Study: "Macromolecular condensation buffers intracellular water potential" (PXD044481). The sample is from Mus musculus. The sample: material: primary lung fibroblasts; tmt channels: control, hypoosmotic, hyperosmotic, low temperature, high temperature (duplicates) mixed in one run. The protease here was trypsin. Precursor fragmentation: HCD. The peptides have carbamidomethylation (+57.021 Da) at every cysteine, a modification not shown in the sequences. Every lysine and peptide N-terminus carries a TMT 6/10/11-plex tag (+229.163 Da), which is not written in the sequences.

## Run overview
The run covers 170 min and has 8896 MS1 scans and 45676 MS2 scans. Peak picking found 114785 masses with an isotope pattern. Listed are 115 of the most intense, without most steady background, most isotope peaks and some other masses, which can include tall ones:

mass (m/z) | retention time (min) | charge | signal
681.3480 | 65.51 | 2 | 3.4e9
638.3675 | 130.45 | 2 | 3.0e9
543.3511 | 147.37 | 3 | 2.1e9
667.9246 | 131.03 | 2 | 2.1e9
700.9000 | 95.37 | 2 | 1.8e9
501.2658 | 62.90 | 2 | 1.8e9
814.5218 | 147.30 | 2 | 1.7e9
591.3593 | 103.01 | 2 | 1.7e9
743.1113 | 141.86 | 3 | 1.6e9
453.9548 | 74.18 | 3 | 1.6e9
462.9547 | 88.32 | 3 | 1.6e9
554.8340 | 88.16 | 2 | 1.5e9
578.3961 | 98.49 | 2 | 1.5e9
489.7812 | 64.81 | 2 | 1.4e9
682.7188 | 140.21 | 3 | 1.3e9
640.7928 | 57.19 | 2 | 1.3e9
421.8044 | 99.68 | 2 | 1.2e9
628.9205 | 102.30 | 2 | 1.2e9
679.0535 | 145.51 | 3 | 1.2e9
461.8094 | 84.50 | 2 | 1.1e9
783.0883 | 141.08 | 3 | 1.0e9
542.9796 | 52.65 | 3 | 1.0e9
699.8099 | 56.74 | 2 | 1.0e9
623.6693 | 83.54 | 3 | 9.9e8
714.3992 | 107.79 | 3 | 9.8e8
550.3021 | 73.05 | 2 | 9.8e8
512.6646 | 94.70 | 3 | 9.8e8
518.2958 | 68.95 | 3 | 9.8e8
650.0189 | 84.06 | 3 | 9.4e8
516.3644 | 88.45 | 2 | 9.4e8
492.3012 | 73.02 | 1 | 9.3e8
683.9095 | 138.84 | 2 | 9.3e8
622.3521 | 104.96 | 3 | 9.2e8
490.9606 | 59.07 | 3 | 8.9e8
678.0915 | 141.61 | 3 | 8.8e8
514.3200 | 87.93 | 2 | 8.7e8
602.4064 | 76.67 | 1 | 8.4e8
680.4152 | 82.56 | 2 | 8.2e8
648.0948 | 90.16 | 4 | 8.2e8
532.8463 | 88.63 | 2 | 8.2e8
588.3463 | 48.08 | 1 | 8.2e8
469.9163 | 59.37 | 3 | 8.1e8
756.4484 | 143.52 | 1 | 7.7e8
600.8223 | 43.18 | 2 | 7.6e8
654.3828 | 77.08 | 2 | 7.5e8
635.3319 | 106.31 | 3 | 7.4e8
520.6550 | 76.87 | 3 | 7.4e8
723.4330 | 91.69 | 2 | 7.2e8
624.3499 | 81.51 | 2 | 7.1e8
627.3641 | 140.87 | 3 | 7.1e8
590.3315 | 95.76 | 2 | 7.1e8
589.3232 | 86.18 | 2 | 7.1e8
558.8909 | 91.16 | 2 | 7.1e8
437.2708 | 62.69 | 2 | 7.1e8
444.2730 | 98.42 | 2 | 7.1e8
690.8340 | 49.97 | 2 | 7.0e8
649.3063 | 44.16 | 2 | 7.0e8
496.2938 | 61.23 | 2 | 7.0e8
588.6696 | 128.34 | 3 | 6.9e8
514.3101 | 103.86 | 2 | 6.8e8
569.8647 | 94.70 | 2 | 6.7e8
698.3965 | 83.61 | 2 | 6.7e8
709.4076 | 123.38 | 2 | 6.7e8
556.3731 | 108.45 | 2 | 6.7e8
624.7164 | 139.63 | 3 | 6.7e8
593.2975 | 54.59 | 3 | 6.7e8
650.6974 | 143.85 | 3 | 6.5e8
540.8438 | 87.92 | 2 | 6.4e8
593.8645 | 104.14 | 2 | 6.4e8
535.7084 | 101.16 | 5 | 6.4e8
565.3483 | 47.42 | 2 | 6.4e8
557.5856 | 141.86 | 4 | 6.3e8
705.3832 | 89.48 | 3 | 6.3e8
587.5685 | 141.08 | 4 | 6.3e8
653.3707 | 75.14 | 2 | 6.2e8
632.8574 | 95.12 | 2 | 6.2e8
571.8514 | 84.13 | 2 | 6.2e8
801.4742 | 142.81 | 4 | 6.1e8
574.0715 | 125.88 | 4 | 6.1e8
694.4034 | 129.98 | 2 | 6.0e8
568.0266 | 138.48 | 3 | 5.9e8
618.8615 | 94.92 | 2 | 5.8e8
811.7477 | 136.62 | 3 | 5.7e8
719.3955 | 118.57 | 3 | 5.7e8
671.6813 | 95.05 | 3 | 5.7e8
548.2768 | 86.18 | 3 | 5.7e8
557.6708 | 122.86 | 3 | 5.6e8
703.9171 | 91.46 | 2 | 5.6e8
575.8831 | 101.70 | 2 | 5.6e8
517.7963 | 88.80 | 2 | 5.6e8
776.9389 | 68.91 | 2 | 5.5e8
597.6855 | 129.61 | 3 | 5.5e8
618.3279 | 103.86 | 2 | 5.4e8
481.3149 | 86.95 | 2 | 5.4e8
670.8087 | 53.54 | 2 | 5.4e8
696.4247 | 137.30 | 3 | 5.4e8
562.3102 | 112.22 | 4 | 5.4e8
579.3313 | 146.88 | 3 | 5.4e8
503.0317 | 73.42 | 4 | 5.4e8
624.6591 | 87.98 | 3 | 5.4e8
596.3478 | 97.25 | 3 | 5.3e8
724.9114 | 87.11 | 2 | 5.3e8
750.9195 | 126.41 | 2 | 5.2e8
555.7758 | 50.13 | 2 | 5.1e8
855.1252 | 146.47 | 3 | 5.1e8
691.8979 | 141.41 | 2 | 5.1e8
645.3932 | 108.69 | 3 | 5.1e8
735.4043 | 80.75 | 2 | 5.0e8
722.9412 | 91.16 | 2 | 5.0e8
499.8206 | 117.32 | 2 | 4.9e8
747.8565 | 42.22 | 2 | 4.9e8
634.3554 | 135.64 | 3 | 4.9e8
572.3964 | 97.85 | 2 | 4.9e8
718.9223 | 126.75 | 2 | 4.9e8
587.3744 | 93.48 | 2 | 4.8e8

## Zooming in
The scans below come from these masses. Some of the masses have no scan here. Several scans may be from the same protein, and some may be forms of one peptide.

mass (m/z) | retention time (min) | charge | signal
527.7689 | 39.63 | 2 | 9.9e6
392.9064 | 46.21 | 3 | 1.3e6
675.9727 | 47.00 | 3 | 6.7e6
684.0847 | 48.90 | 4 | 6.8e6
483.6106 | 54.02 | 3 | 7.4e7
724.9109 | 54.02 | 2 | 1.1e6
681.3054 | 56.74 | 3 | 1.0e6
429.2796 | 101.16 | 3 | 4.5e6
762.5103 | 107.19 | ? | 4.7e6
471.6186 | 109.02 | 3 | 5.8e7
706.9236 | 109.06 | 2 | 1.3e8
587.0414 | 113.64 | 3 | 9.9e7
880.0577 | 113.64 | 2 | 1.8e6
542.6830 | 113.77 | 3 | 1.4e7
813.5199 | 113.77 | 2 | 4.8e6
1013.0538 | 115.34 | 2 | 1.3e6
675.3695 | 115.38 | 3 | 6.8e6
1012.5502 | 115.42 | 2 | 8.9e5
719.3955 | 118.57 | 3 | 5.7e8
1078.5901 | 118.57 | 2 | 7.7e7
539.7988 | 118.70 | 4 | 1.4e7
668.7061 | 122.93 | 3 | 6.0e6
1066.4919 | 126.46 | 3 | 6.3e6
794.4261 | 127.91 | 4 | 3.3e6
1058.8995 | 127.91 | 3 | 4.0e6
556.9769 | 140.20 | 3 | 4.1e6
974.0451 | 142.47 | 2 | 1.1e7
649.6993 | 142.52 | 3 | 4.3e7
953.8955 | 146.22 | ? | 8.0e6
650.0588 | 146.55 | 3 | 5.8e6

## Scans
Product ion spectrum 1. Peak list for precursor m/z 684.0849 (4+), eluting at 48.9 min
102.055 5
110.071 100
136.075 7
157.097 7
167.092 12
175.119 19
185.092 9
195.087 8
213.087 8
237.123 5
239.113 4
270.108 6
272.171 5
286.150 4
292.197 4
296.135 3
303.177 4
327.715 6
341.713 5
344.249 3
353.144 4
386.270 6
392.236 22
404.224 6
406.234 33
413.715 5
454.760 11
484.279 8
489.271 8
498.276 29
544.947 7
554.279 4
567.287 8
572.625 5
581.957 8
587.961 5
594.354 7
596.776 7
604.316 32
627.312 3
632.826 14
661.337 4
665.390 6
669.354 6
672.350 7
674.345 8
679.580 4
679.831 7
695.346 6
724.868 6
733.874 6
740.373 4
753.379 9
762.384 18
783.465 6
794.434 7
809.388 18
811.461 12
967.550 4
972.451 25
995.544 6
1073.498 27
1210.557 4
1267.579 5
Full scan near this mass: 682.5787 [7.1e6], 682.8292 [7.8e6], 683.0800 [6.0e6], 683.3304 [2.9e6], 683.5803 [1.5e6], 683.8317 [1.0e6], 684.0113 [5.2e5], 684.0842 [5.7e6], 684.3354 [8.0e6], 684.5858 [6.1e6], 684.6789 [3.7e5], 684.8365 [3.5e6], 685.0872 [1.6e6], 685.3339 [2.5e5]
Possible peptides:
#1 RPGAAEPSPDGTTGHTYNQYTQR | 0.99
From: Fibronectin (Fn1, P11276)
Peak identities: 102.055 = imm E | 110.071 = imm H | 136.075 = imm Y | 157.097 = int. PS-CO | 167.092 = int. GH-CO | 175.119 = y1+ | 185.092 = int. PS | 195.087 = int. GH | 213.087 = int. PD | 239.113 = int. HT | 270.108 = int. PDG | 286.150 = y2-NH3+ | 296.135 = int. TGH | 303.177 = y2+ | 341.713 = b5++ | 386.270 = b1+ | 404.224 = y3+ | 406.234 = b6++ | 454.760 = b7++ | 489.271 = b8-H2O++ | 498.276 = b8++ | 554.279 = b15+++ | 567.287 = y4+ | 587.961 = b16+++ | 594.354 = b4-NH3+ | 596.776 = y9-H2O++ | 604.316 = b10++ | 632.826 = b11++ | 665.390 = b5-NH3+ | 674.345 = b12-H2O++ | 679.580 = precursor-H2O++++ | 679.831 = precursor-NH3++++ | 695.346 = y5+ | 724.868 = b13-H2O++ | 733.874 = b13++ | 753.379 = b14-H2O++ | 762.384 = b14++ | 783.465 = a6+ | 794.434 = b6-NH3+ | 809.388 = y6+ | 811.461 = b6+ | 967.550 = a8+ | 972.451 = y7+ | 995.544 = b8+ | 1073.498 = y8+ | 1210.557 = y9+ | 1267.579 = y10+

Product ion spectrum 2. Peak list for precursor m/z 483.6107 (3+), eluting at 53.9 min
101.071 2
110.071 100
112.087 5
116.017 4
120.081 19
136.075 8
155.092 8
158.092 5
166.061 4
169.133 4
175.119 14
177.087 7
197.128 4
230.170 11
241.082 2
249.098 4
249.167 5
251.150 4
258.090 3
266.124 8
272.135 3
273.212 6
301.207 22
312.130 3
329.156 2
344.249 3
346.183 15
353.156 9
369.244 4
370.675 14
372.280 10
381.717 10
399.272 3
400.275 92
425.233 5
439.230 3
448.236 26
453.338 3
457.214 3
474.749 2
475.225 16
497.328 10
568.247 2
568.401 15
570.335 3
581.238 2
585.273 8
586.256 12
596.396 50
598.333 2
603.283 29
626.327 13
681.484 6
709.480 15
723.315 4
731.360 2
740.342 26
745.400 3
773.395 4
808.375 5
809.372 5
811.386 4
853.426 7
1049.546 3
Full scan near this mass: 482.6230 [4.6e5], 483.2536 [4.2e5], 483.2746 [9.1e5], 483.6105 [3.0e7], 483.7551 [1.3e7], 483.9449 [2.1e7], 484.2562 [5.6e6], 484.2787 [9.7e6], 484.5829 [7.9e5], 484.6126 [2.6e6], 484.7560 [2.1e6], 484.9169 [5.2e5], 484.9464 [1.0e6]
Possible peptides:
#1 AVPVIHQEGNR | 0.99
From: AH receptor-interacting protein (Aip, O08915)
Peak identities: 101.071 = imm Q | 110.071 = imm H | 112.087 = imm R-NH3 | 158.092 = y1-NH3+ | 169.133 = int. VP-CO | 175.119 = y1+ | 197.128 = int. VP | 230.170 = tag ion | 251.150 = int. IH | 266.124 = int. HQ | 272.135 = y2-NH3+ | 273.212 = a1+ | 301.207 = b1+ | 329.156 = y3-NH3+ | 346.183 = y3+ | 370.675 = y6++ | 372.280 = a2+ | 400.275 = b2+ | 457.214 = y4-H2O+ | 475.225 = y4+ | 497.328 = b3+ | 568.401 = a4+ | 585.273 = y5-H2O+ | 586.256 = y5-NH3+ | 596.396 = b4+ | 603.283 = y5+ | 681.484 = a5+ | 709.480 = b5+ | 723.315 = y6-NH3+ | 740.342 = y6+ | 853.426 = y7+ | 1049.546 = y9+

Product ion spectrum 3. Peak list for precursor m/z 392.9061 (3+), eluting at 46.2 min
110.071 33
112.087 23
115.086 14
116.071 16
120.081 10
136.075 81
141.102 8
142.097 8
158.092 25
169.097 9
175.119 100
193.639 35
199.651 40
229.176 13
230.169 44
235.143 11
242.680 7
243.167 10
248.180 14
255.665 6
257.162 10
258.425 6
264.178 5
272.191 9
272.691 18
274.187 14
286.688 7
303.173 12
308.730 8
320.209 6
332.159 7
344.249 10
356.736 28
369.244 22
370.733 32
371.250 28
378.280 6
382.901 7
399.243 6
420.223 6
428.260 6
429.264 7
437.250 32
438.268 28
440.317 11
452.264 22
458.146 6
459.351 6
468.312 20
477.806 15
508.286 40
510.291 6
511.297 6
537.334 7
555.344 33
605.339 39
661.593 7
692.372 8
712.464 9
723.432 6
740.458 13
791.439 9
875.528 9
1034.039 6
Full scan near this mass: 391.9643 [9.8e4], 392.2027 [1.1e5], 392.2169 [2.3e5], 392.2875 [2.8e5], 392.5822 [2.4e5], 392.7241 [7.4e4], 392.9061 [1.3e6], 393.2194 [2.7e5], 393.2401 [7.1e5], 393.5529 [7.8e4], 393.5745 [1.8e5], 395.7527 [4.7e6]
Possible peptides:
#1 RVSPAYVR | 0.99
From: O-phosphoseryl-tRNA(Sec) selenium transferase (Sepsecs, Q6P6M7)
Peak identities: 112.087 = imm R-NH3 | 136.075 = imm Y | 141.102 = int. PA-CO | 158.092 = y1-NH3+ | 169.097 = int. PA | 175.119 = y1+ | 193.639 = b1++ | 230.169 = tag ion | 257.162 = y2-NH3+ | 274.187 = y2+ | 286.688 = b3++ | 303.173 = y5++ | 332.159 = int. PAY | 370.733 = b5++ | 420.223 = y3-NH3+ | 437.250 = y3+ | 452.264 = b6++ | 468.312 = b2-NH3+ | 508.286 = y4+ | 555.344 = b3-NH3+ | 605.339 = y5+ | 692.372 = y6+ | 712.464 = a5+ | 723.432 = b5-NH3+ | 740.458 = b5+ | 791.439 = y7+

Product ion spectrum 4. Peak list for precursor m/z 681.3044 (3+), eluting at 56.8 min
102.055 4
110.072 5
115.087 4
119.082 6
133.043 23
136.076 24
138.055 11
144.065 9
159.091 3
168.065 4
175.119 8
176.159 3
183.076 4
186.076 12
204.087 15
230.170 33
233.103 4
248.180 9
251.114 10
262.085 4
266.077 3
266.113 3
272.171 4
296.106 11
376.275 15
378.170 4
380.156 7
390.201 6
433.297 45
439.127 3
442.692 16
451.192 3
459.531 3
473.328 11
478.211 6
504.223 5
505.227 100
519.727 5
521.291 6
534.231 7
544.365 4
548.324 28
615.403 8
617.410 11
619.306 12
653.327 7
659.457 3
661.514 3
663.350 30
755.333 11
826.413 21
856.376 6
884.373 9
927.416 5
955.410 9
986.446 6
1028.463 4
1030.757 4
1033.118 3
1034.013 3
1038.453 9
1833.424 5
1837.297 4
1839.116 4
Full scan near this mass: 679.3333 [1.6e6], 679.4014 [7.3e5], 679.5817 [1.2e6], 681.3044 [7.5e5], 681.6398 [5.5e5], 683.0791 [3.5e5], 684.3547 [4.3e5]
Possible peptides:
#1 CDP[+15.9949]HEATCYDDGK | 0.65
#2 CDPH[+15.9949]EATCYDDGK | 0.05
These differ only in where the modification sits.
From: Fibronectin (Fn1, P11276), if the peptide is right
Peak identities (best match): 102.055 = imm E | 110.072 = imm H | 133.043 = imm C(cam) | 136.076 = imm Y | 230.170 = tag ion | 251.114 = int. P[+15.9949]H | 262.085 = int. TC | 376.275 = y1+ | 378.170 = b4++ | 380.156 = int. P[+15.9949]HE | 390.201 = b1+ | 433.297 = y2+ | 439.127 = int. CYD | 442.692 = b5++ | 451.192 = int. P[+15.9949]HEA | 478.211 = b6++ | 505.227 = b2+ | 519.727 = b7-H2O++ | 548.324 = y3+ | 663.350 = y4+ | 755.333 = b4+ | 826.413 = y5+ | 856.376 = a5+ | 884.373 = b5+ | 927.416 = a6+ | 955.410 = b6+ | 986.446 = y6+ | 1038.453 = b7-H2O+

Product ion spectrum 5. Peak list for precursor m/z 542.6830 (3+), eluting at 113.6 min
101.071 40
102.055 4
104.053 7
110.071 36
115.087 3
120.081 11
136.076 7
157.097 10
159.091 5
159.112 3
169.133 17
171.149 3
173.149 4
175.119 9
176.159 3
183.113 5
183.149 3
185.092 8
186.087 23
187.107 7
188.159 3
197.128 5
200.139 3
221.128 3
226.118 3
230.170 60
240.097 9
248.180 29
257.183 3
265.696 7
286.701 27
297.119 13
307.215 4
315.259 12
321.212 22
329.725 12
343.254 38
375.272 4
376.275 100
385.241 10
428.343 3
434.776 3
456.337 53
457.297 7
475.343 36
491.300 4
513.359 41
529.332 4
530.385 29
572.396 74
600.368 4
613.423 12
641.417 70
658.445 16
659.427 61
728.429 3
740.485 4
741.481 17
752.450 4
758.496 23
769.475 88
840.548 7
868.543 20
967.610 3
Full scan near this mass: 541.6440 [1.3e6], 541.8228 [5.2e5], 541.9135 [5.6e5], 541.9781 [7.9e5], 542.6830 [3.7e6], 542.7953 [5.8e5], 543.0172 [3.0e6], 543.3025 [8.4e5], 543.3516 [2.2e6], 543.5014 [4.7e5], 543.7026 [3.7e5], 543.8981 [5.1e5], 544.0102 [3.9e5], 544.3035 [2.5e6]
Possible peptides:
#1 LLGQQVVSPVK | 0.99
From: Malonyl-CoA-acyl carrier protein transacylase, mitochondrial (Mcat, Q8R3F5)
Peak identities: 101.071 = imm Q | 157.097 = int. SP-CO | 159.112 = int. VS-CO | 169.133 = int. PV-CO | 185.092 = int. SP | 186.087 = int. GQ | 187.107 = int. VS | 197.128 = int. PV | 230.170 = tag ion | 286.701 = y3++ | 315.259 = a1+ | 321.212 = y4-H2O++ | 343.254 = b1+ | 376.275 = y1+ | 428.343 = a2+ | 456.337 = b2+ | 475.343 = y2+ | 513.359 = b3+ | 572.396 = y3+ | 613.423 = a4+ | 641.417 = b4+ | 659.427 = y4+ | 740.485 = y5-H2O+ | 741.481 = a5+ | 752.450 = b5-NH3+ | 758.496 = y5+ | 769.475 = b5+ | 840.548 = a6+ | 868.543 = b6+ | 967.610 = b7+

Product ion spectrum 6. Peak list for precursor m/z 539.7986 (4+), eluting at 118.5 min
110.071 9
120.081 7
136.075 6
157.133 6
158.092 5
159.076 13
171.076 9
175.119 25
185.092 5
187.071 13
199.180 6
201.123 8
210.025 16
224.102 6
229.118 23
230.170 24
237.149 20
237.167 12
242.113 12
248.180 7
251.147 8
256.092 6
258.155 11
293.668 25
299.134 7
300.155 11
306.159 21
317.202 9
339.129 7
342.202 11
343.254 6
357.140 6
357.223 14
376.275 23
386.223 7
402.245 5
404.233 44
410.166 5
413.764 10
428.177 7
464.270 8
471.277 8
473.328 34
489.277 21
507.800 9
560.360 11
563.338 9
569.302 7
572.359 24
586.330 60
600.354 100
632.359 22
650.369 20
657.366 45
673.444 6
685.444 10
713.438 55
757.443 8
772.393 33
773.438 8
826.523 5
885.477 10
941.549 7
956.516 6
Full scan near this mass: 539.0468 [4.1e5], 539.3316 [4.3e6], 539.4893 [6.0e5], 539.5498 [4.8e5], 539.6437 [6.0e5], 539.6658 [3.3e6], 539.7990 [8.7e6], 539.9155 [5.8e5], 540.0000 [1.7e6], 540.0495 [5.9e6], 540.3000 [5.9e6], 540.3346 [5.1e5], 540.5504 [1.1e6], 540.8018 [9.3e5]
Possible peptides:
#1 SSPVIIDASTAIDAPSNLR | 0.99
From: Fibronectin (Fn1, P11276)
Peak identities: 158.092 = y1-NH3+ | 159.076 = int. AS | 175.119 = y1+ | 185.092 = int. SP | 187.071 = int. DA | 201.123 = int. ID-CO | 229.118 = int. ID | 230.170 = tag ion | 293.668 = y5++ | 299.134 = int. PSN | 300.155 = int. IDA | 317.202 = b1+ | 342.202 = int. IID | 386.223 = b2-H2O+ | 402.245 = y3+ | 404.233 = b2+ | 489.277 = y4+ | 569.302 = y5-NH3+ | 572.359 = a4+ | 586.330 = y5+ | 600.354 = b4+ | 657.366 = y6+ | 685.444 = a5+ | 713.438 = b5+ | 772.393 = y7+ | 826.523 = b6+ | 885.477 = y8+ | 941.549 = b7+ | 956.516 = y9+
Likely also present: SFVSPPVLSPK, charge 3, m/z 539.33; its peaks: 376.275 = y1+ | 464.270 = b2+ | 473.328 = y2+ | 560.360 = y3+ | 563.338 = b3+ | 650.369 = b4+ | 673.444 = y4+

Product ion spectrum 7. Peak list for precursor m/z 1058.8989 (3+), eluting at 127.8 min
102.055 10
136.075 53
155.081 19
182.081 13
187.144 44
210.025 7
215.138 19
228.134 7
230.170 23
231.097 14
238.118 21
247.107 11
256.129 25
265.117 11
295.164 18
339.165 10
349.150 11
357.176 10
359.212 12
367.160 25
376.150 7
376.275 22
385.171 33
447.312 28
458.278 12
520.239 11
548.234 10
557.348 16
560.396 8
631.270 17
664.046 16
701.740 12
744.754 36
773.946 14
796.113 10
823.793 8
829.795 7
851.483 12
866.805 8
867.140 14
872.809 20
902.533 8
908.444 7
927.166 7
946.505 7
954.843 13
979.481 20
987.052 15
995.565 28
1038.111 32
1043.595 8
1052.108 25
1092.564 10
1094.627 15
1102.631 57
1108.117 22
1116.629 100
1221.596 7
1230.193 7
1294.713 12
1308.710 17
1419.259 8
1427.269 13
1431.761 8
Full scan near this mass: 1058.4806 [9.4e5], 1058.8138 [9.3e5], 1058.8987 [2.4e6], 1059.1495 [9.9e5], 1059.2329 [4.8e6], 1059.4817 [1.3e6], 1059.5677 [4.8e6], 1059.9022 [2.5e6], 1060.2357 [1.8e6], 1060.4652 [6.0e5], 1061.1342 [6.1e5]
Possible peptides:
#1 EVVPRPRPGVTEATITGLEPGTEYTIY | 0.90
From: Fibronectin (Fn1, P11276)
Peak identities: 102.055 = imm E | 136.075 = imm Y | 182.081 = y1+ | 230.170 = tag ion | 238.118 = int. PGT-H2O | 256.129 = int. PGT | 295.164 = y2+ | 359.212 = b1+ | 385.171 = int. EPGT | 458.278 = b2+ | 548.234 = int. PGTEY | 557.348 = b3+ | 773.946 = b12++ | 851.483 = b14-NH3++ | 987.052 = b17-NH3++ | 995.565 = b17++ | 1043.595 = b18-NH3++ | 1052.108 = b18++ | 1108.117 = b19-NH3++ | 1116.629 = b19++ | 1308.710 = b23++ | 1431.761 = b25-H2O++

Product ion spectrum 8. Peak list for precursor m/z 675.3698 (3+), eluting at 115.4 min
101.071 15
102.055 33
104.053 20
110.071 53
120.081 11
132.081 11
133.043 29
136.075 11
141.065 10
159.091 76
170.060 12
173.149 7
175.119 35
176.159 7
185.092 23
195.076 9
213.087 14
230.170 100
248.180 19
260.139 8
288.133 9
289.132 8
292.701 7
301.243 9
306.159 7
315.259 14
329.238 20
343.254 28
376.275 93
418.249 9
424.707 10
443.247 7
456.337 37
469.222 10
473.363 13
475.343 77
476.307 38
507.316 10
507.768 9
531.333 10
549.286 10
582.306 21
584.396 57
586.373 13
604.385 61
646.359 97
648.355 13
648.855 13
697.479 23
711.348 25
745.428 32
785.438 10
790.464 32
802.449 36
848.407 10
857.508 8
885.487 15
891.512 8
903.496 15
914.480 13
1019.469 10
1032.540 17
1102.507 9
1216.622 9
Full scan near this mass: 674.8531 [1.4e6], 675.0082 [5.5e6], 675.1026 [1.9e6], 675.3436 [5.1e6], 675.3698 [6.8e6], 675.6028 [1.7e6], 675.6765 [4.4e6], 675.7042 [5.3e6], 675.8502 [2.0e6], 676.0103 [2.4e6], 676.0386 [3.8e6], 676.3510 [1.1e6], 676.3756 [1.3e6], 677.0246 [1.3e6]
Possible peptides:
#1 TSLDVGTETTWEVK | 0.99
From: Growth arrest-specific protein 6 (Gas6, Q61592)
Peak identities: 102.055 = imm E | 159.091 = imm W | 230.170 = tag ion | 260.139 = int. TW-CO | 288.133 = int. TW | 376.275 = y1+ | 418.249 = b2+ | 475.343 = y2+ | 531.333 = b3+ | 586.373 = y3-H2O+ | 604.385 = y3+ | 646.359 = b4+ | 745.428 = b5+ | 790.464 = y4+ | 802.449 = b6+ | 885.487 = b7-H2O+ | 891.512 = y5+ | 903.496 = b7+ | 1032.540 = b8+ | 1216.622 = b10-H2O+

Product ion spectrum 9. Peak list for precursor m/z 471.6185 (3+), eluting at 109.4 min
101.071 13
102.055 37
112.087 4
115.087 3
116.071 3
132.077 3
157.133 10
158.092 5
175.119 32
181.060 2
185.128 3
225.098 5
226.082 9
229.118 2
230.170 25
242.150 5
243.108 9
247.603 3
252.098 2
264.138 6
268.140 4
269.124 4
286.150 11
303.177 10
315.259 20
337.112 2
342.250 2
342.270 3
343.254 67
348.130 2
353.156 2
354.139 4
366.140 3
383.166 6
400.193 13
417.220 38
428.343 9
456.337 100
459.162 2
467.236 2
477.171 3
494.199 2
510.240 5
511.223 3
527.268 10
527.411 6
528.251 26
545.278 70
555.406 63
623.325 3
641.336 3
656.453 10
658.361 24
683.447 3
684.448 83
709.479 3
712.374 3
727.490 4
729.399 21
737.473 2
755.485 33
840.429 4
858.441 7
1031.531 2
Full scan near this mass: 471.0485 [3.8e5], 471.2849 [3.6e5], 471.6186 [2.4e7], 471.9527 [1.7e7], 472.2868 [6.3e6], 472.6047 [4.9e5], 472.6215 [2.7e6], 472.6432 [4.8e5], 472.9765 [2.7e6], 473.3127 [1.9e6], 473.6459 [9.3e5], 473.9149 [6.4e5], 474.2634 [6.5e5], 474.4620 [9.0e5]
Possible peptides:
#1 IIVEALQNQR | 0.99
From: Fibronectin (Fn1, P11276)
Peak identities: 101.071 = imm Q | 102.055 = imm E | 112.087 = imm R-NH3 | 157.133 = int. AL-CO | 158.092 = y1-NH3+ | 175.119 = y1+ | 185.128 = int. AL | 229.118 = int. VE | 230.170 = tag ion | 242.150 = int. LQ | 243.108 = int. QN | 286.150 = y2-NH3+ | 303.177 = y2+ | 315.259 = a1+ | 343.254 = b1+ | 400.193 = y3-NH3+ | 417.220 = y3+ | 428.343 = a2+ | 456.337 = b2+ | 527.268 = y4-H2O+ | 527.411 = a3+ | 528.251 = y4-NH3+ | 545.278 = y4+ | 555.406 = b3+ | 641.336 = y5-NH3+ | 656.453 = a4+ | 658.361 = y5+ | 684.448 = b4+ | 712.374 = y6-NH3+ | 727.490 = a5+ | 729.399 = y6+ | 737.473 = b5-H2O+ | 755.485 = b5+ | 840.429 = y7-H2O+ | 858.441 = y7+

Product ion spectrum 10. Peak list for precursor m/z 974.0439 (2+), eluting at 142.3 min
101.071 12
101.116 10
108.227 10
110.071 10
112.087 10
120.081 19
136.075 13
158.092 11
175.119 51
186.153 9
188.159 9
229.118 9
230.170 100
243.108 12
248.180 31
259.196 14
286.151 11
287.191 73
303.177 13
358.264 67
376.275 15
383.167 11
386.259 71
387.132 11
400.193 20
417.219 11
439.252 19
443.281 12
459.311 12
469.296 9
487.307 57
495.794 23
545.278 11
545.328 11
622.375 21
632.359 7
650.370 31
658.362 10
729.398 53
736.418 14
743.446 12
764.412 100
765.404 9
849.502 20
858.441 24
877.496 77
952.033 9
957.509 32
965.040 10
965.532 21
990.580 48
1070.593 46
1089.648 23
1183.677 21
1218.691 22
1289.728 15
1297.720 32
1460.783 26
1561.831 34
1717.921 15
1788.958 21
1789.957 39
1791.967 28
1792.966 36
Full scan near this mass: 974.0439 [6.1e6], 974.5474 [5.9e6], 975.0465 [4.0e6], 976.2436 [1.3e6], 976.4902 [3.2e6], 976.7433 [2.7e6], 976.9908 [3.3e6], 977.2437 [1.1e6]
Against scan 9, this peptide measures about 534.24 Da heavier. Recurring here: scan 9's y1+, y2+, y3+, y4+, y5+, y6+ and y7+. Moved by the same mass: scan 9's b1+ to 877.496 (b6+ here), b2+ to 990.580 (b7+ here), b3+ to 1089.648 (b8+ here), b4+ to 1218.691 (b9+ here), b5+ to 1289.728 (b10+ here).
Possible peptides:
#1 GVTYNIIVEALQNQR | 0.99
From: Fibronectin (Fn1, P11276)
Peak identities: 101.071 = imm Q | 112.087 = imm R-NH3 | 136.075 = imm Y | 158.092 = y1-NH3+ | 175.119 = y1+ | 229.118 = int. VE | 230.170 = tag ion | 243.108 = int. QN | 259.196 = a1+ | 286.151 = y2-NH3+ | 287.191 = b1+ | 303.177 = y2+ | 358.264 = a2+ | 386.259 = b2+ | 400.193 = y3-NH3+ | 417.219 = y3+ | 459.311 = a3+ | 469.296 = b3-H2O+ | 487.307 = b3+ | 545.278 = y4+ | 622.375 = a4+ | 632.359 = b4-H2O+ | 650.370 = b4+ | 658.362 = y5+ | 729.398 = y6+ | 736.418 = a5+ | 764.412 = b5+ | 849.502 = a6+ | 858.441 = y7+ | 877.496 = b6+ | 957.509 = y8+ | 965.040 = precursor-H2O++ | 965.532 = precursor-NH3++ | 990.580 = b7+ | 1070.593 = y9+ | 1089.648 = b8+ | 1183.677 = y10+ | 1218.691 = b9+ | 1289.728 = b10+ | 1297.720 = y11+ | 1460.783 = y12+ | 1561.831 = y13+

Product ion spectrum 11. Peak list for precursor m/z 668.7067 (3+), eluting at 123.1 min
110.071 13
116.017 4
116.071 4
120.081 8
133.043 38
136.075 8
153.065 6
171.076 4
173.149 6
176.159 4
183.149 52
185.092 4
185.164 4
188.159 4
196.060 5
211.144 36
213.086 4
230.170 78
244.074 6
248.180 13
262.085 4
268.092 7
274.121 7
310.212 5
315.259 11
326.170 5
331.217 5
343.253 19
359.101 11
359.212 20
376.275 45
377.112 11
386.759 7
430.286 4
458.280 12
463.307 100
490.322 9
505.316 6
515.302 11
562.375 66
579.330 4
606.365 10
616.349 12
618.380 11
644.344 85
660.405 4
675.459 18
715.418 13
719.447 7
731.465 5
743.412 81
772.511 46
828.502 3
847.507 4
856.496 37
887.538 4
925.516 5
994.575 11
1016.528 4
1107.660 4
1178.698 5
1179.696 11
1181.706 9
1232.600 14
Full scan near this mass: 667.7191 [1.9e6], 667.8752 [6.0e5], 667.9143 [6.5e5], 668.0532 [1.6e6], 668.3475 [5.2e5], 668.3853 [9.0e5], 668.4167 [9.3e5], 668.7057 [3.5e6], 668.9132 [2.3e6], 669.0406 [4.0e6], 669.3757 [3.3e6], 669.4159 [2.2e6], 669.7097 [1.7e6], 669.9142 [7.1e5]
Possible peptides:
#1 EVGEVLCTDPLVSK | 0.99
From: Succinate-semialdehyde dehydrogenase, mitochondrial (Aldh5a1, Q8BWF0)
Peak identities: 133.043 = imm C(cam) | 183.149 = int. PL-CO | 185.092 = int. DP-CO | 211.144 = int. PL | 213.086 = int. DP | 230.170 = tag ion | 244.074 = int. CT-H2O | 262.085 = int. CT | 274.121 = int. LC | 310.212 = int. PLV | 326.170 = int. DPL | 331.217 = a1+ | 359.101 = int. CTD-H2O | 359.212 = b1+ | 376.275 = y1+ | 377.112 = int. CTD | 386.759 = y5++ | 430.286 = a2+ | 458.280 = b2+ | 463.307 = y2+ | 515.302 = b3+ | 562.375 = y3+ | 616.349 = a4+ | 644.344 = b4+ | 675.459 = y4+ | 715.418 = a5+ | 743.412 = b5+ | 772.511 = y5+ | 828.502 = a6+ | 856.496 = b6+ | 887.538 = y6+ | 1016.528 = b7+ | 1232.600 = b9+
Likely also present: LFQLTEK, charge 2, m/z 668.91; its peaks: 490.322 = b2+ | 505.316 = y2+ | 606.365 = y3+ | 618.380 = b3+ | 719.447 = y4+ | 731.465 = b4+ | 847.507 = y5+ | 994.575 = y6+

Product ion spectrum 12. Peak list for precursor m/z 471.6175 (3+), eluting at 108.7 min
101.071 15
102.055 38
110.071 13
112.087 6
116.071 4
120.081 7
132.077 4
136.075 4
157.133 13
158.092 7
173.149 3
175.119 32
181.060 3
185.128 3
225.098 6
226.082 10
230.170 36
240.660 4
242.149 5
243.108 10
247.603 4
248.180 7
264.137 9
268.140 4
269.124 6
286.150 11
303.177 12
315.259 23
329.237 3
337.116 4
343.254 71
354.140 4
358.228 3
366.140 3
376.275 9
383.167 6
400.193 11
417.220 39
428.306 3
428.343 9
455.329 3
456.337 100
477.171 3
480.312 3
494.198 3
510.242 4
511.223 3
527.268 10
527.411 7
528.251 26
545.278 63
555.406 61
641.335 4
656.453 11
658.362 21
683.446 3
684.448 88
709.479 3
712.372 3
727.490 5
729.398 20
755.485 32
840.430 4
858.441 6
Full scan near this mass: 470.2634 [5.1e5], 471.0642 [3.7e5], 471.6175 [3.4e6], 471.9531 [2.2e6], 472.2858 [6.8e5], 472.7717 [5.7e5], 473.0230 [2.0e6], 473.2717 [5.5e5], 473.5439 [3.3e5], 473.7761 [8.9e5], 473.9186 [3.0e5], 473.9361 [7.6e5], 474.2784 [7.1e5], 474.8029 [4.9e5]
The same precursor as scan 9. The peaks in common include that scan's b5+, y1+, y2+, y3+, y4+, y5+, y6+ and y7+.
Possible peptides:
#1 IIVEALQNQR | 0.99
From: Fibronectin (Fn1, P11276)
Peak identities: 101.071 = imm Q | 102.055 = imm E | 112.087 = imm R-NH3 | 157.133 = int. AL-CO | 158.092 = y1-NH3+ | 175.119 = y1+ | 185.128 = int. AL | 230.170 = tag ion | 242.149 = int. LQ | 243.108 = int. QN | 286.150 = y2-NH3+ | 303.177 = y2+ | 315.259 = a1+ | 343.254 = b1+ | 400.193 = y3-NH3+ | 417.220 = y3+ | 428.343 = a2+ | 456.337 = b2+ | 527.268 = y4-H2O+ | 527.411 = a3+ | 528.251 = y4-NH3+ | 545.278 = y4+ | 555.406 = b3+ | 641.335 = y5-NH3+ | 656.453 = a4+ | 658.362 = y5+ | 684.448 = b4+ | 712.372 = y6-NH3+ | 727.490 = a5+ | 729.398 = y6+ | 755.485 = b5+ | 840.430 = y7-H2O+ | 858.441 = y7+

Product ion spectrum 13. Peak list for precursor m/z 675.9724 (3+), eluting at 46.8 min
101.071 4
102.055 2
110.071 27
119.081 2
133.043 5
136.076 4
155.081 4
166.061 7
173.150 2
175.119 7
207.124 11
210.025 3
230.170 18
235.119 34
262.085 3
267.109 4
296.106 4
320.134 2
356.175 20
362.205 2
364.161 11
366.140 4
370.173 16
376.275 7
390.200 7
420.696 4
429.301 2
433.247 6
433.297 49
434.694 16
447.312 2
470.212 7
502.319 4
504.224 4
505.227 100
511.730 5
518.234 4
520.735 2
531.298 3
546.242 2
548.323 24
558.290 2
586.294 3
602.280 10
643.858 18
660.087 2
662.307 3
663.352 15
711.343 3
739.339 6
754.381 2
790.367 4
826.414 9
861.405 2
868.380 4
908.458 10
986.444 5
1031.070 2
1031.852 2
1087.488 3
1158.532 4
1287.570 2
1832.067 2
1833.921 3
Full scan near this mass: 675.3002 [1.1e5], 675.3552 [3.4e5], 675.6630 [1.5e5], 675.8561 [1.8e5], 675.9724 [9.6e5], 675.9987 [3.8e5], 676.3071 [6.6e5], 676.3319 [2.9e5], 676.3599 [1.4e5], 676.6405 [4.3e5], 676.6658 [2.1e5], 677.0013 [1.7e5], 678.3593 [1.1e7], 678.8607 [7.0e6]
Possible peptides:
#1 CDPHEATCYDDGK | 0.99
From: Fibronectin (Fn1, P11276)
Peak identities: 102.055 = imm E | 110.071 = imm H | 133.043 = imm C(cam) | 136.076 = imm Y | 207.124 = int. PH-CO | 230.170 = tag ion | 235.119 = int. PH | 262.085 = int. TC | 267.109 = int. HE | 362.205 = a1+ | 364.161 = int. PHE | 370.173 = b4++ | 376.275 = y1+ | 390.200 = b1+ | 433.297 = y2+ | 434.694 = b5++ | 470.212 = b6++ | 505.227 = b2+ | 511.730 = b7-H2O++ | 520.735 = b7++ | 531.298 = y3-NH3+ | 546.242 = y12+++ | 548.323 = y3+ | 602.280 = b3+ | 663.352 = y4+ | 711.343 = a4+ | 739.339 = b4+ | 826.414 = y5+ | 868.380 = b5+ | 986.444 = y6+ | 1087.488 = y7+ | 1158.532 = y8+ | 1287.570 = y9+

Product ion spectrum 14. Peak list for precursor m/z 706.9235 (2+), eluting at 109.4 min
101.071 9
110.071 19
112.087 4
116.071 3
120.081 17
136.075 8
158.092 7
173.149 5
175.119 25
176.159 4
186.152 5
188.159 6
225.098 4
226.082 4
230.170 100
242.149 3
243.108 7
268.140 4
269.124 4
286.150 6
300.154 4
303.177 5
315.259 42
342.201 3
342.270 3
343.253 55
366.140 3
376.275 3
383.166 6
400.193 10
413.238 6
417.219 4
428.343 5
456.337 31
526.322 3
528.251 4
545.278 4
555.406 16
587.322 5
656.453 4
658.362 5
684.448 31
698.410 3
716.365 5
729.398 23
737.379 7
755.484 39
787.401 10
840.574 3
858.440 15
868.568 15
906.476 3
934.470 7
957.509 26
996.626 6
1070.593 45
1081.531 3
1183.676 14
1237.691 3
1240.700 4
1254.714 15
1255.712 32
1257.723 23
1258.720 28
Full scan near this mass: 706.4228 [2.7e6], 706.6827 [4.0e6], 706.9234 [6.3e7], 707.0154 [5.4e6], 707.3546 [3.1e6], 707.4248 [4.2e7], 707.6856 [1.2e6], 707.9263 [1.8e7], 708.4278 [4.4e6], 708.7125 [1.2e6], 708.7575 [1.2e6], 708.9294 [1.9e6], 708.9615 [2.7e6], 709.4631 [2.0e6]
Same neutral mass as scan 9, in a different charge state and at about the same time. Recurring here: that scan's b5+, y1+, y2+, y3+, y4+, y5+, y6+ and y7+.
Possible peptides:
#1 IIVEALQNQR | 0.99
From: Fibronectin (Fn1, P11276)
Peak identities: 101.071 = imm Q | 112.087 = imm R-NH3 | 158.092 = y1-NH3+ | 175.119 = y1+ | 230.170 = tag ion | 242.149 = int. LQ | 243.108 = int. QN | 286.150 = y2-NH3+ | 300.154 = int. VEA | 303.177 = y2+ | 315.259 = a1+ | 342.201 = int. IVE | 343.253 = b1+ | 400.193 = y3-NH3+ | 413.238 = int. IVEA | 417.219 = y3+ | 428.343 = a2+ | 456.337 = b2+ | 528.251 = y4-NH3+ | 545.278 = y4+ | 555.406 = b3+ | 656.453 = a4+ | 658.362 = y5+ | 684.448 = b4+ | 698.410 = precursor-NH3++ | 729.398 = y6+ | 755.484 = b5+ | 840.574 = a6+ | 858.440 = y7+ | 868.568 = b6+ | 957.509 = y8+ | 996.626 = b7+ | 1070.593 = y9+

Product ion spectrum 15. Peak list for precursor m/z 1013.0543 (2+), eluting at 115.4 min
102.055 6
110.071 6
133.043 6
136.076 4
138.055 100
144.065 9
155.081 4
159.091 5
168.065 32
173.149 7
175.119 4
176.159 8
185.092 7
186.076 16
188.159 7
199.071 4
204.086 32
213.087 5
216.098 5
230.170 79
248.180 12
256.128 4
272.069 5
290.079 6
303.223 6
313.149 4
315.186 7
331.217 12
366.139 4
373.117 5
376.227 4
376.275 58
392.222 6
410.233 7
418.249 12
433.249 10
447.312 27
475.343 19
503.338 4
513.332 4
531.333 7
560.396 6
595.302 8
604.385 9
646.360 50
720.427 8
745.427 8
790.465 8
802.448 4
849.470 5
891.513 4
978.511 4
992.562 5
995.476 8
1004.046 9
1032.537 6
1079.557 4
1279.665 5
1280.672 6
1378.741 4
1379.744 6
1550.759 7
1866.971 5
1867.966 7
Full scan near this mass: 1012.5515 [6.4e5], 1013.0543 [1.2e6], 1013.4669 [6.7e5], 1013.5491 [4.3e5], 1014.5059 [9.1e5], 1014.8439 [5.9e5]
Possible peptides:
#1 TSLDVGTETTWEVK isolated at M+1 | 0.99
From: Growth arrest-specific protein 6 (Gas6, Q61592)
Peak identities: 102.055 = imm E | 159.091 = imm W | 230.170 = tag ion | 303.223 = a1+ | 331.217 = b1+ | 376.275 = y1+ | 418.249 = b2+ | 475.343 = y2+ | 503.338 = a3+ | 531.333 = b3+ | 604.385 = y3+ | 646.360 = b4+ | 745.427 = b5+ | 790.465 = y4+ | 802.448 = b6+ | 891.513 = y5+ | 992.562 = y6+ | 1032.537 = b8+ | 1279.665 = y9+ | 1280.672 = y9+ iso1 | 1378.741 = y10+ | 1379.744 = y10+ iso1

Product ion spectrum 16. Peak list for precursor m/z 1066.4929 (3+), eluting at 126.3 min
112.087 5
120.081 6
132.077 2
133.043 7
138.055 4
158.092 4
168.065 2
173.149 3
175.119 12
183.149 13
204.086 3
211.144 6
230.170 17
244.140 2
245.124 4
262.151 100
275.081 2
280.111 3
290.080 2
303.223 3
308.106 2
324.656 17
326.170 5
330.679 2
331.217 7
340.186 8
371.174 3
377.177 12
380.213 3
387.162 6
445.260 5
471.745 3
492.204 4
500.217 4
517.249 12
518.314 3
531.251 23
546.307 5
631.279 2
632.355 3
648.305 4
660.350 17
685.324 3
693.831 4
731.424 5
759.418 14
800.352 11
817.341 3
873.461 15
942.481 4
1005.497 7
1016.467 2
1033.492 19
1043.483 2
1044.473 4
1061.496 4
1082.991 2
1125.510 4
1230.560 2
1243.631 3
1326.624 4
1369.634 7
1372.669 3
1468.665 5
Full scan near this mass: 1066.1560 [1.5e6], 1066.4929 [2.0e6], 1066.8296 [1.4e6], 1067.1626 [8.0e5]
Possible peptides:
#1 TNTNVNCPIECFMPLDVQADRDDSR isolated at M+1 | 0.99
From: Fibronectin (Fn1, P11276)
Peak identities: 112.087 = imm R-NH3 | 120.081 = imm F | 133.043 = imm C(cam) | 158.092 = y1-NH3+ | 175.119 = y1+ | 183.149 = int. PI-CO | 211.144 = int. PI | 230.170 = tag ion | 244.140 = y2-H2O+ | 245.124 = y2-NH3+ | 262.151 = y2+ | 275.081 = int. NC | 280.111 = int. CF-CO | 290.080 = int. EC | 303.223 = a1+ | 308.106 = int. CF | 324.656 = y5++ | 326.170 = int. PLD | 331.217 = b1+ | 340.186 = int. PIE | 371.174 = int. CPI | 377.177 = y3+ | 387.162 = int. DRD | 445.260 = b2+ | 492.204 = y4+ | 500.217 = int. CPIE | 518.314 = a3+ | 531.251 = y9++ | 546.307 = b3+ | 631.279 = y5-NH3+ | 632.355 = a4+ | 648.305 = y5+ | 660.350 = b4+ | 685.324 = y12-NH3++ | 693.831 = y12++ | 731.424 = a5+ | 759.418 = b5+ | 817.341 = y7-NH3+ | 873.461 = b6+ | 1005.497 = a7+ | 1016.467 = b7-NH3+ | 1033.492 = b7+ | 1043.483 = y9-H2O+ | 1044.473 = y9-NH3+ | 1061.496 = y9+ | 1243.631 = b9+ | 1369.634 = y12-NH3+ | 1372.669 = b10+

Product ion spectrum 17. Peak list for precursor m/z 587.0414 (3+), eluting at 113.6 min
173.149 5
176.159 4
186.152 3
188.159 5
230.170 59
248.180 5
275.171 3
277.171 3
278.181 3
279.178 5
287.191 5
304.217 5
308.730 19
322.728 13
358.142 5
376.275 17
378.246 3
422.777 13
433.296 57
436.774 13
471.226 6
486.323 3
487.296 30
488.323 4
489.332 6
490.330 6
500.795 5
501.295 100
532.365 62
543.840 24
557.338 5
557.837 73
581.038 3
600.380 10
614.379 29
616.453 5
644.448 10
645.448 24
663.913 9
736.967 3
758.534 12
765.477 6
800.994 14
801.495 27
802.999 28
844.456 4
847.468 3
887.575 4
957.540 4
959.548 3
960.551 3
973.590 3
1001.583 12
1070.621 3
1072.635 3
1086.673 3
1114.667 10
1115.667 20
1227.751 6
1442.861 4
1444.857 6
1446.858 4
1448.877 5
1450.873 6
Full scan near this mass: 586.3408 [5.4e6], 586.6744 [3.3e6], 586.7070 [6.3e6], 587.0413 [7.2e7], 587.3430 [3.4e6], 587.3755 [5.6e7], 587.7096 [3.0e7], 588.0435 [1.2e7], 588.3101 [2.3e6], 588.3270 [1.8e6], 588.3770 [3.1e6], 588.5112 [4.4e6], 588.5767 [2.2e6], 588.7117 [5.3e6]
Possible peptides:
#1 GKPMELIVGK | 0.99
From: AH receptor-interacting protein (Aip, O08915)
Peak identities: 230.170 = tag ion | 287.191 = b1+ | 322.728 = b2++ | 358.142 = int. PME | 376.275 = y1+ | 433.296 = y2+ | 436.774 = b4++ | 471.226 = int. PMEL | 501.295 = b5++ | 532.365 = y3+ | 557.837 = b6++ | 581.038 = precursor-H2O+++ | 614.379 = b7++ | 616.453 = a2+ | 644.448 = b2+ | 645.448 = y4+ | 663.913 = b8++ | 736.967 = y9++ | 758.534 = y5+ | 887.575 = y6+ | 973.590 = a5+ | 1001.583 = b5+ | 1086.673 = a6+ | 1114.667 = b6+ | 1115.667 = y8+ | 1227.751 = b7+

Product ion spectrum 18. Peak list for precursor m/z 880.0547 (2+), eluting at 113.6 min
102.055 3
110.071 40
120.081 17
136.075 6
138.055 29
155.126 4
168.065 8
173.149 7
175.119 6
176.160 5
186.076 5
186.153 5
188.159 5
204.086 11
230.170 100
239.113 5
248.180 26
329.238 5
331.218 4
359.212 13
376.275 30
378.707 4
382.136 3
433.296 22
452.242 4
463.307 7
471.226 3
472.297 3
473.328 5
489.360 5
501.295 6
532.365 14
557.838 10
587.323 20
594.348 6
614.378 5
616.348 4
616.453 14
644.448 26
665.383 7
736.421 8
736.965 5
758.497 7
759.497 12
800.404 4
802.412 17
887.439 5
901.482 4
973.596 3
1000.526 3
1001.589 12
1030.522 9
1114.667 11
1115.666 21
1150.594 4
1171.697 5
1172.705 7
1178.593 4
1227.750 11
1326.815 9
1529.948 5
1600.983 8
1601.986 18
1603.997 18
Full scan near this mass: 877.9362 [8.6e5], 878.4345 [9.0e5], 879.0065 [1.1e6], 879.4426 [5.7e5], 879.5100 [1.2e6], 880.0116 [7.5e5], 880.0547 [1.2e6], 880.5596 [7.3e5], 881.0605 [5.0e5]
Same neutral mass as scan 17, in a different charge state and at about the same time. Shared peaks include scan 17's b6++, b7+, b7++, y1+, y2+, y3+, y8+ and y9++.
Possible peptides:
#1 GKPMELIVGK | 0.99
From: AH receptor-interacting protein (Aip, O08915)
Peak identities: 102.055 = imm E | 230.170 = tag ion | 376.275 = y1+ | 433.296 = y2+ | 471.226 = int. PMEL | 501.295 = b5++ | 532.365 = y3+ | 557.838 = b6++ | 614.378 = b7++ | 616.453 = a2+ | 644.448 = b2+ | 736.965 = y9++ | 1001.589 = b5+ | 1114.667 = b6+ | 1115.666 = y8+ | 1227.750 = b7+ | 1326.815 = b8+

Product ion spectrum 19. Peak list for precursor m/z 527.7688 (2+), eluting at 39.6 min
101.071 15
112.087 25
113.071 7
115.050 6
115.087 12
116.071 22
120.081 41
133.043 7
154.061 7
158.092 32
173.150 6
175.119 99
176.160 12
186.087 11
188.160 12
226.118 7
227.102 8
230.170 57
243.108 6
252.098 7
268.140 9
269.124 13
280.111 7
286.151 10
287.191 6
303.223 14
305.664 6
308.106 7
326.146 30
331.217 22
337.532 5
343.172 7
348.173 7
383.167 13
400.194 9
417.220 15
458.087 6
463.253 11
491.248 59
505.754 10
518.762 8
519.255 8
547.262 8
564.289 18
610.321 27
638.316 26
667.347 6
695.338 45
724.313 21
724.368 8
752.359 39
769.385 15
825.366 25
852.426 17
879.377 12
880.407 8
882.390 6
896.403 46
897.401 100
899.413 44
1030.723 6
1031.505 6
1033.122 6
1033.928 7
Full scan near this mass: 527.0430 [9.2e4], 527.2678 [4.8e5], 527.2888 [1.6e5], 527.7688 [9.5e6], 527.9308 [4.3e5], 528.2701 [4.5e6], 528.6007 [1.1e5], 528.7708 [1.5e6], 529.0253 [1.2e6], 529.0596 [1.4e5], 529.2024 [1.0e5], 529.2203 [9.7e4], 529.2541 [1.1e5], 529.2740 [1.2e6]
Possible peptides:
#1 TCFGGQR | 0.99
From: Fibronectin (Fn1, P11276)
Peak identities: 101.071 = imm Q | 112.087 = imm R-NH3 | 115.050 = int. GG | 120.081 = imm F | 133.043 = imm C(cam) | 158.092 = y1-NH3+ | 175.119 = y1+ | 186.087 = int. GQ | 230.170 = tag ion | 243.108 = int. GGQ | 280.111 = int. CF-CO | 286.151 = y2-NH3+ | 303.223 = a1+ | 308.106 = int. CF | 331.217 = b1+ | 343.172 = y3-NH3+ | 400.194 = y4-NH3+ | 417.220 = y4+ | 463.253 = a2+ | 491.248 = b2+ | 518.762 = precursor-H2O++ | 519.255 = precursor-NH3++ | 547.262 = y5-NH3+ | 564.289 = y5+ | 610.321 = a3+ | 638.316 = b3+ | 667.347 = a4+ | 695.338 = b4+ | 724.313 = y6+ | 724.368 = a5+ | 752.359 = b5+

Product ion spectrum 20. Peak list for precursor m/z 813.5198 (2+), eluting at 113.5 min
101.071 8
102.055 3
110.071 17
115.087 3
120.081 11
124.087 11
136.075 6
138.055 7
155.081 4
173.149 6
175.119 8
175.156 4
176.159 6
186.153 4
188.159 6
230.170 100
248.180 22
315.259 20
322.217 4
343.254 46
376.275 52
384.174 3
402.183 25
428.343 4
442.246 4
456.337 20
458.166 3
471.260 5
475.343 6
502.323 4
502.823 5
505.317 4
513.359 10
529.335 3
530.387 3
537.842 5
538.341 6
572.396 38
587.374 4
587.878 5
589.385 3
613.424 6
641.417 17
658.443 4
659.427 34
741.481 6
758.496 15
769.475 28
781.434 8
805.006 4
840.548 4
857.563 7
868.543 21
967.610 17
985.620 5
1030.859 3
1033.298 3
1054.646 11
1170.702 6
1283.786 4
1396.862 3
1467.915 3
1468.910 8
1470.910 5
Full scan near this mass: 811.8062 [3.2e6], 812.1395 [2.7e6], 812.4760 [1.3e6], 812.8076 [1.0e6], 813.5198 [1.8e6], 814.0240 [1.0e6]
Same neutral mass as scan 5, at another charge and at about the same time. The peaks in common include that scan's b5+, b6+, b7+, y1+, y2+, y3+, y4+ and y5+.
Possible peptides:
#1 LLGQQVVSPVK | 0.99
From: Malonyl-CoA-acyl carrier protein transacylase, mitochondrial (Mcat, Q8R3F5)
Peak identities: 101.071 = imm Q | 230.170 = tag ion | 315.259 = a1+ | 343.254 = b1+ | 376.275 = y1+ | 428.343 = a2+ | 456.337 = b2+ | 475.343 = y2+ | 513.359 = b3+ | 572.396 = y3+ | 613.424 = a4+ | 641.417 = b4+ | 659.427 = y4+ | 741.481 = a5+ | 758.496 = y5+ | 769.475 = b5+ | 805.006 = precursor-NH3++ | 840.548 = a6+ | 857.563 = y6+ | 868.543 = b6+ | 967.610 = b7+ | 985.620 = y7+ | 1054.646 = b8+ | 1170.702 = y9+ | 1283.786 = y10+

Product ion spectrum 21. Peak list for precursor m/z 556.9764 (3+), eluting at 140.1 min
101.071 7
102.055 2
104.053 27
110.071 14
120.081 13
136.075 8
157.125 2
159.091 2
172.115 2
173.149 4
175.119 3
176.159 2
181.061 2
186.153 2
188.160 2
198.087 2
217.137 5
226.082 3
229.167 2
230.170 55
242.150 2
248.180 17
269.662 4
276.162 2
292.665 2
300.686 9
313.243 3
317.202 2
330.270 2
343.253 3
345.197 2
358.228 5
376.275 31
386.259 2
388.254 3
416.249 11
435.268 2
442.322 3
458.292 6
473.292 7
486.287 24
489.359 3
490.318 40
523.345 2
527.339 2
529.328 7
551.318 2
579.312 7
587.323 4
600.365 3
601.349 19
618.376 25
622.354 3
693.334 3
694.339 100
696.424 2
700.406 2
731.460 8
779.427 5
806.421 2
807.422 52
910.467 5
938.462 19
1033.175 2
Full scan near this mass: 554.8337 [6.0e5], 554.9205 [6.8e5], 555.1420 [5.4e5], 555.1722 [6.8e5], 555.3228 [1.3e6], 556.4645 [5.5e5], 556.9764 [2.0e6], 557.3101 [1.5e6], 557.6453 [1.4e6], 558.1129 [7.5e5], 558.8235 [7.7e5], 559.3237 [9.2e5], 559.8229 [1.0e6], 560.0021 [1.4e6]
Possible peptides:
#1 WYDLMIQNK | 0.99
From: Succinate-semialdehyde dehydrogenase, mitochondrial (Aldh5a1, Q8BWF0)
Peak identities: 101.071 = imm Q | 104.053 = imm M | 136.075 = imm Y | 159.091 = imm W | 230.170 = tag ion | 242.150 = int. IQ | 376.275 = y1+ | 388.254 = a1+ | 416.249 = b1+ | 473.292 = y2-NH3+ | 490.318 = y2+ | 551.318 = a2+ | 579.312 = b2+ | 600.365 = y3-H2O+ | 601.349 = y3-NH3+ | 618.376 = y3+ | 694.339 = b3+ | 731.460 = y4+ | 779.427 = a4+ | 807.422 = b4+ | 910.467 = a5+ | 938.462 = b5+

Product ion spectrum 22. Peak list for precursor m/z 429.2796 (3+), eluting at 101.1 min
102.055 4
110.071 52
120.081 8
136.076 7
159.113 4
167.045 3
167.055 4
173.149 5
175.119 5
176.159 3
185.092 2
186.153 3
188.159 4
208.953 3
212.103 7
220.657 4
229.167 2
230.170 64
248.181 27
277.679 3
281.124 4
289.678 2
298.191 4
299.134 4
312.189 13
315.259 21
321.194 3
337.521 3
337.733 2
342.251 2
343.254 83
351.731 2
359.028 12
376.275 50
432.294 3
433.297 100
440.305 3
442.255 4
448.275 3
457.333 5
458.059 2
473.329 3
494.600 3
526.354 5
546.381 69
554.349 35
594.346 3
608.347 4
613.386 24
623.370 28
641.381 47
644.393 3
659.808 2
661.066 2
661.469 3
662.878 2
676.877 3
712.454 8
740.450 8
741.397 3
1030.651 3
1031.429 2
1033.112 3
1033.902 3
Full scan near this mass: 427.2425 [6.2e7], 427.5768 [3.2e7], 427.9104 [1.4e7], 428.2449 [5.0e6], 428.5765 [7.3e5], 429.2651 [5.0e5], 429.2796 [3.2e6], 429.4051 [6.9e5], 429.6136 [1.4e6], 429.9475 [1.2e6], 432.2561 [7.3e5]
Possible peptides:
#1 LPNSVLGK | 0.99
From: EH domain-containing protein 4 (Ehd4, Q9EQP2) (or a close relative)
Peak identities: 212.103 = int. PN | 230.170 = tag ion | 281.124 = int. PNS-H2O | 299.134 = int. PNS | 315.259 = a1+ | 343.254 = b1+ | 376.275 = y1+ | 433.297 = y2+ | 440.305 = b2+ | 526.354 = a3+ | 546.381 = y3+ | 554.349 = b3+ | 613.386 = a4+ | 623.370 = b4-H2O+ | 641.381 = b4+ | 712.454 = a5+ | 740.450 = b5+

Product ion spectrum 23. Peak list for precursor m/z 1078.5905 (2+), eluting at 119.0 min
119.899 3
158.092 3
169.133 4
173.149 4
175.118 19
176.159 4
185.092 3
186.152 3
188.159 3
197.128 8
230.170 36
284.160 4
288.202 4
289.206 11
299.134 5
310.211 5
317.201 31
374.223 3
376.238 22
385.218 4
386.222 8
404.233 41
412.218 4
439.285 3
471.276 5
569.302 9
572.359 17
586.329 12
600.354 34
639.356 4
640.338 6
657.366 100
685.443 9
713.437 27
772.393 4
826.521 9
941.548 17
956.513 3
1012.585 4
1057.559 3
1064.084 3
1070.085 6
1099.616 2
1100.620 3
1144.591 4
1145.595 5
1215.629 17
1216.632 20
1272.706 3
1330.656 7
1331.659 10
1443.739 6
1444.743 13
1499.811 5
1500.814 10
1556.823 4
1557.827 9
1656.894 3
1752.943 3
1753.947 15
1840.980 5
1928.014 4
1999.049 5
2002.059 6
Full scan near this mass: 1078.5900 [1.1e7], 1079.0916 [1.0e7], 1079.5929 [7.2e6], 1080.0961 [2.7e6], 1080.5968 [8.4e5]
The same neutral mass as scan 6, at another charge. The peaks in common include scan 6's b5+, b6+, b7+, y1+, y5+, y6+, y7+ and y9+.
Possible peptides:
#1 SSPVIIDASTAIDAPSNLR | 0.99
From: Fibronectin (Fn1, P11276)
Peak identities: 158.092 = y1-NH3+ | 169.133 = int. PV-CO | 175.118 = y1+ | 185.092 = int. SP | 197.128 = int. PV | 230.170 = tag ion | 284.160 = int. SPV | 288.202 = y2+ | 289.206 = a1+ | 299.134 = int. PSN | 310.211 = int. PVI | 317.201 = b1+ | 376.238 = a2+ | 385.218 = y3-NH3+ | 386.222 = b2-H2O+ | 404.233 = b2+ | 412.218 = int. PSNL | 569.302 = y5-NH3+ | 572.359 = a4+ | 586.329 = y5+ | 600.354 = b4+ | 639.356 = y6-H2O+ | 640.338 = y6-NH3+ | 657.366 = y6+ | 685.443 = a5+ | 713.437 = b5+ | 772.393 = y7+ | 826.521 = b6+ | 941.548 = b7+ | 956.513 = y9+ | 1012.585 = b8+ | 1057.559 = y10+ | 1070.085 = precursor-NH3++ | 1099.616 = b9+ | 1100.620 = b9+ iso1 | 1144.591 = y11+ | 1145.595 = y11+ iso1 | 1215.629 = y12+ | 1216.632 = y12+ iso1 | 1330.656 = y13+ | 1331.659 = y13+ iso1 | 1443.739 = y14+ | 1499.811 = b13+ | 1556.823 = y15+ | 1752.943 = y17+

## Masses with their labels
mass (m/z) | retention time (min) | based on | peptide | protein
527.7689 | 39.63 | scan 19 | TCFGGQR | Fn1
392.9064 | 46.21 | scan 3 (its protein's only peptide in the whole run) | RVSPAYVR | Sepsecs (rests on one peptide)
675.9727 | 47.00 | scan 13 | CDPHEATCYDDGK | Fn1
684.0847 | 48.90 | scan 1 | RPGAAEPSPDGTTGHTYNQYTQR | Fn1
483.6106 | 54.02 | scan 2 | AVPVIHQEGNR | Aip
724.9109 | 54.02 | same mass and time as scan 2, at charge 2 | AVPVIHQEGNR | Aip
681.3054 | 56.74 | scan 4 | CDP[+15.9949]HEATCYDDGK (uncertain) | Fn1, if the peptide is right
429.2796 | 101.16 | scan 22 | LPNSVLGK | Ehd4 (or a close relative)
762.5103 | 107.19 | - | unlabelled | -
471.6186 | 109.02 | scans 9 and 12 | IIVEALQNQR | Fn1
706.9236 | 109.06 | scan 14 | IIVEALQNQR | Fn1
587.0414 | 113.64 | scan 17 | GKPMELIVGK | Aip
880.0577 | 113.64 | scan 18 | GKPMELIVGK | Aip
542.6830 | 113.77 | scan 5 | LLGQQVVSPVK | Mcat
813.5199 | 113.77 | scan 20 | LLGQQVVSPVK | Mcat
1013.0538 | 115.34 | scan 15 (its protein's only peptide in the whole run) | TSLDVGTETTWEVK isolated at M+1 | Gas6 (rests on one peptide)
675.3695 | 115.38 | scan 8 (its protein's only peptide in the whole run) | TSLDVGTETTWEVK | Gas6 (rests on one peptide)
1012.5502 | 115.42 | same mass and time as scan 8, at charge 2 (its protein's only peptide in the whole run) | TSLDVGTETTWEVK | Gas6 (rests on one peptide)
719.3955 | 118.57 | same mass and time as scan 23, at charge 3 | SSPVIIDASTAIDAPSNLR | Fn1
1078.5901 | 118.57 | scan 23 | SSPVIIDASTAIDAPSNLR | Fn1
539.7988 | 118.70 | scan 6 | SSPVIIDASTAIDAPSNLR | Fn1
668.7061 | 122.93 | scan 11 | EVGEVLCTDPLVSK | Aldh5a1
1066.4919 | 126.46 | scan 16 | TNTNVNCPIECFMPLDVQADRDDSR isolated at M+1 | Fn1
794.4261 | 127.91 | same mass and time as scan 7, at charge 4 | EVVPRPRPGVTEATITGLEPGTEYTIY | Fn1
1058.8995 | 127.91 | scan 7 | EVVPRPRPGVTEATITGLEPGTEYTIY | Fn1
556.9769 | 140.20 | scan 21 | WYDLMIQNK | Aldh5a1
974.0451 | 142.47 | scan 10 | GVTYNIIVEALQNQR | Fn1
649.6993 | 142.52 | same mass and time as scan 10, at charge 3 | GVTYNIIVEALQNQR | Fn1
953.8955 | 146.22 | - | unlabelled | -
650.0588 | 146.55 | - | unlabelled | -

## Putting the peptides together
- Scans 1, 6, 7, 9, 10, 12, 13, 14, 16, 19 and 23: 8 peptides of Fibronectin (Fn1, P11276). These scans cover residues 1982-2000, 2036-2062, 2255-2269, 2378-2390, 2410-2416, 2425-2447 and 2452-2476 of its 2477 residues. Scan 4 may belong here too.
- Scans 2, 17 and 18: 2 peptides of AH receptor-interacting protein (Aip, O08915). These scans cover residues 57-66 and 178-188 of its 330 residues.
- Scans 11 and 21: 2 peptides of Succinate-semialdehyde dehydrogenase, mitochondrial (Aldh5a1, Q8BWF0). These scans cover residues 115-123 and 254-267 of its 523 residues.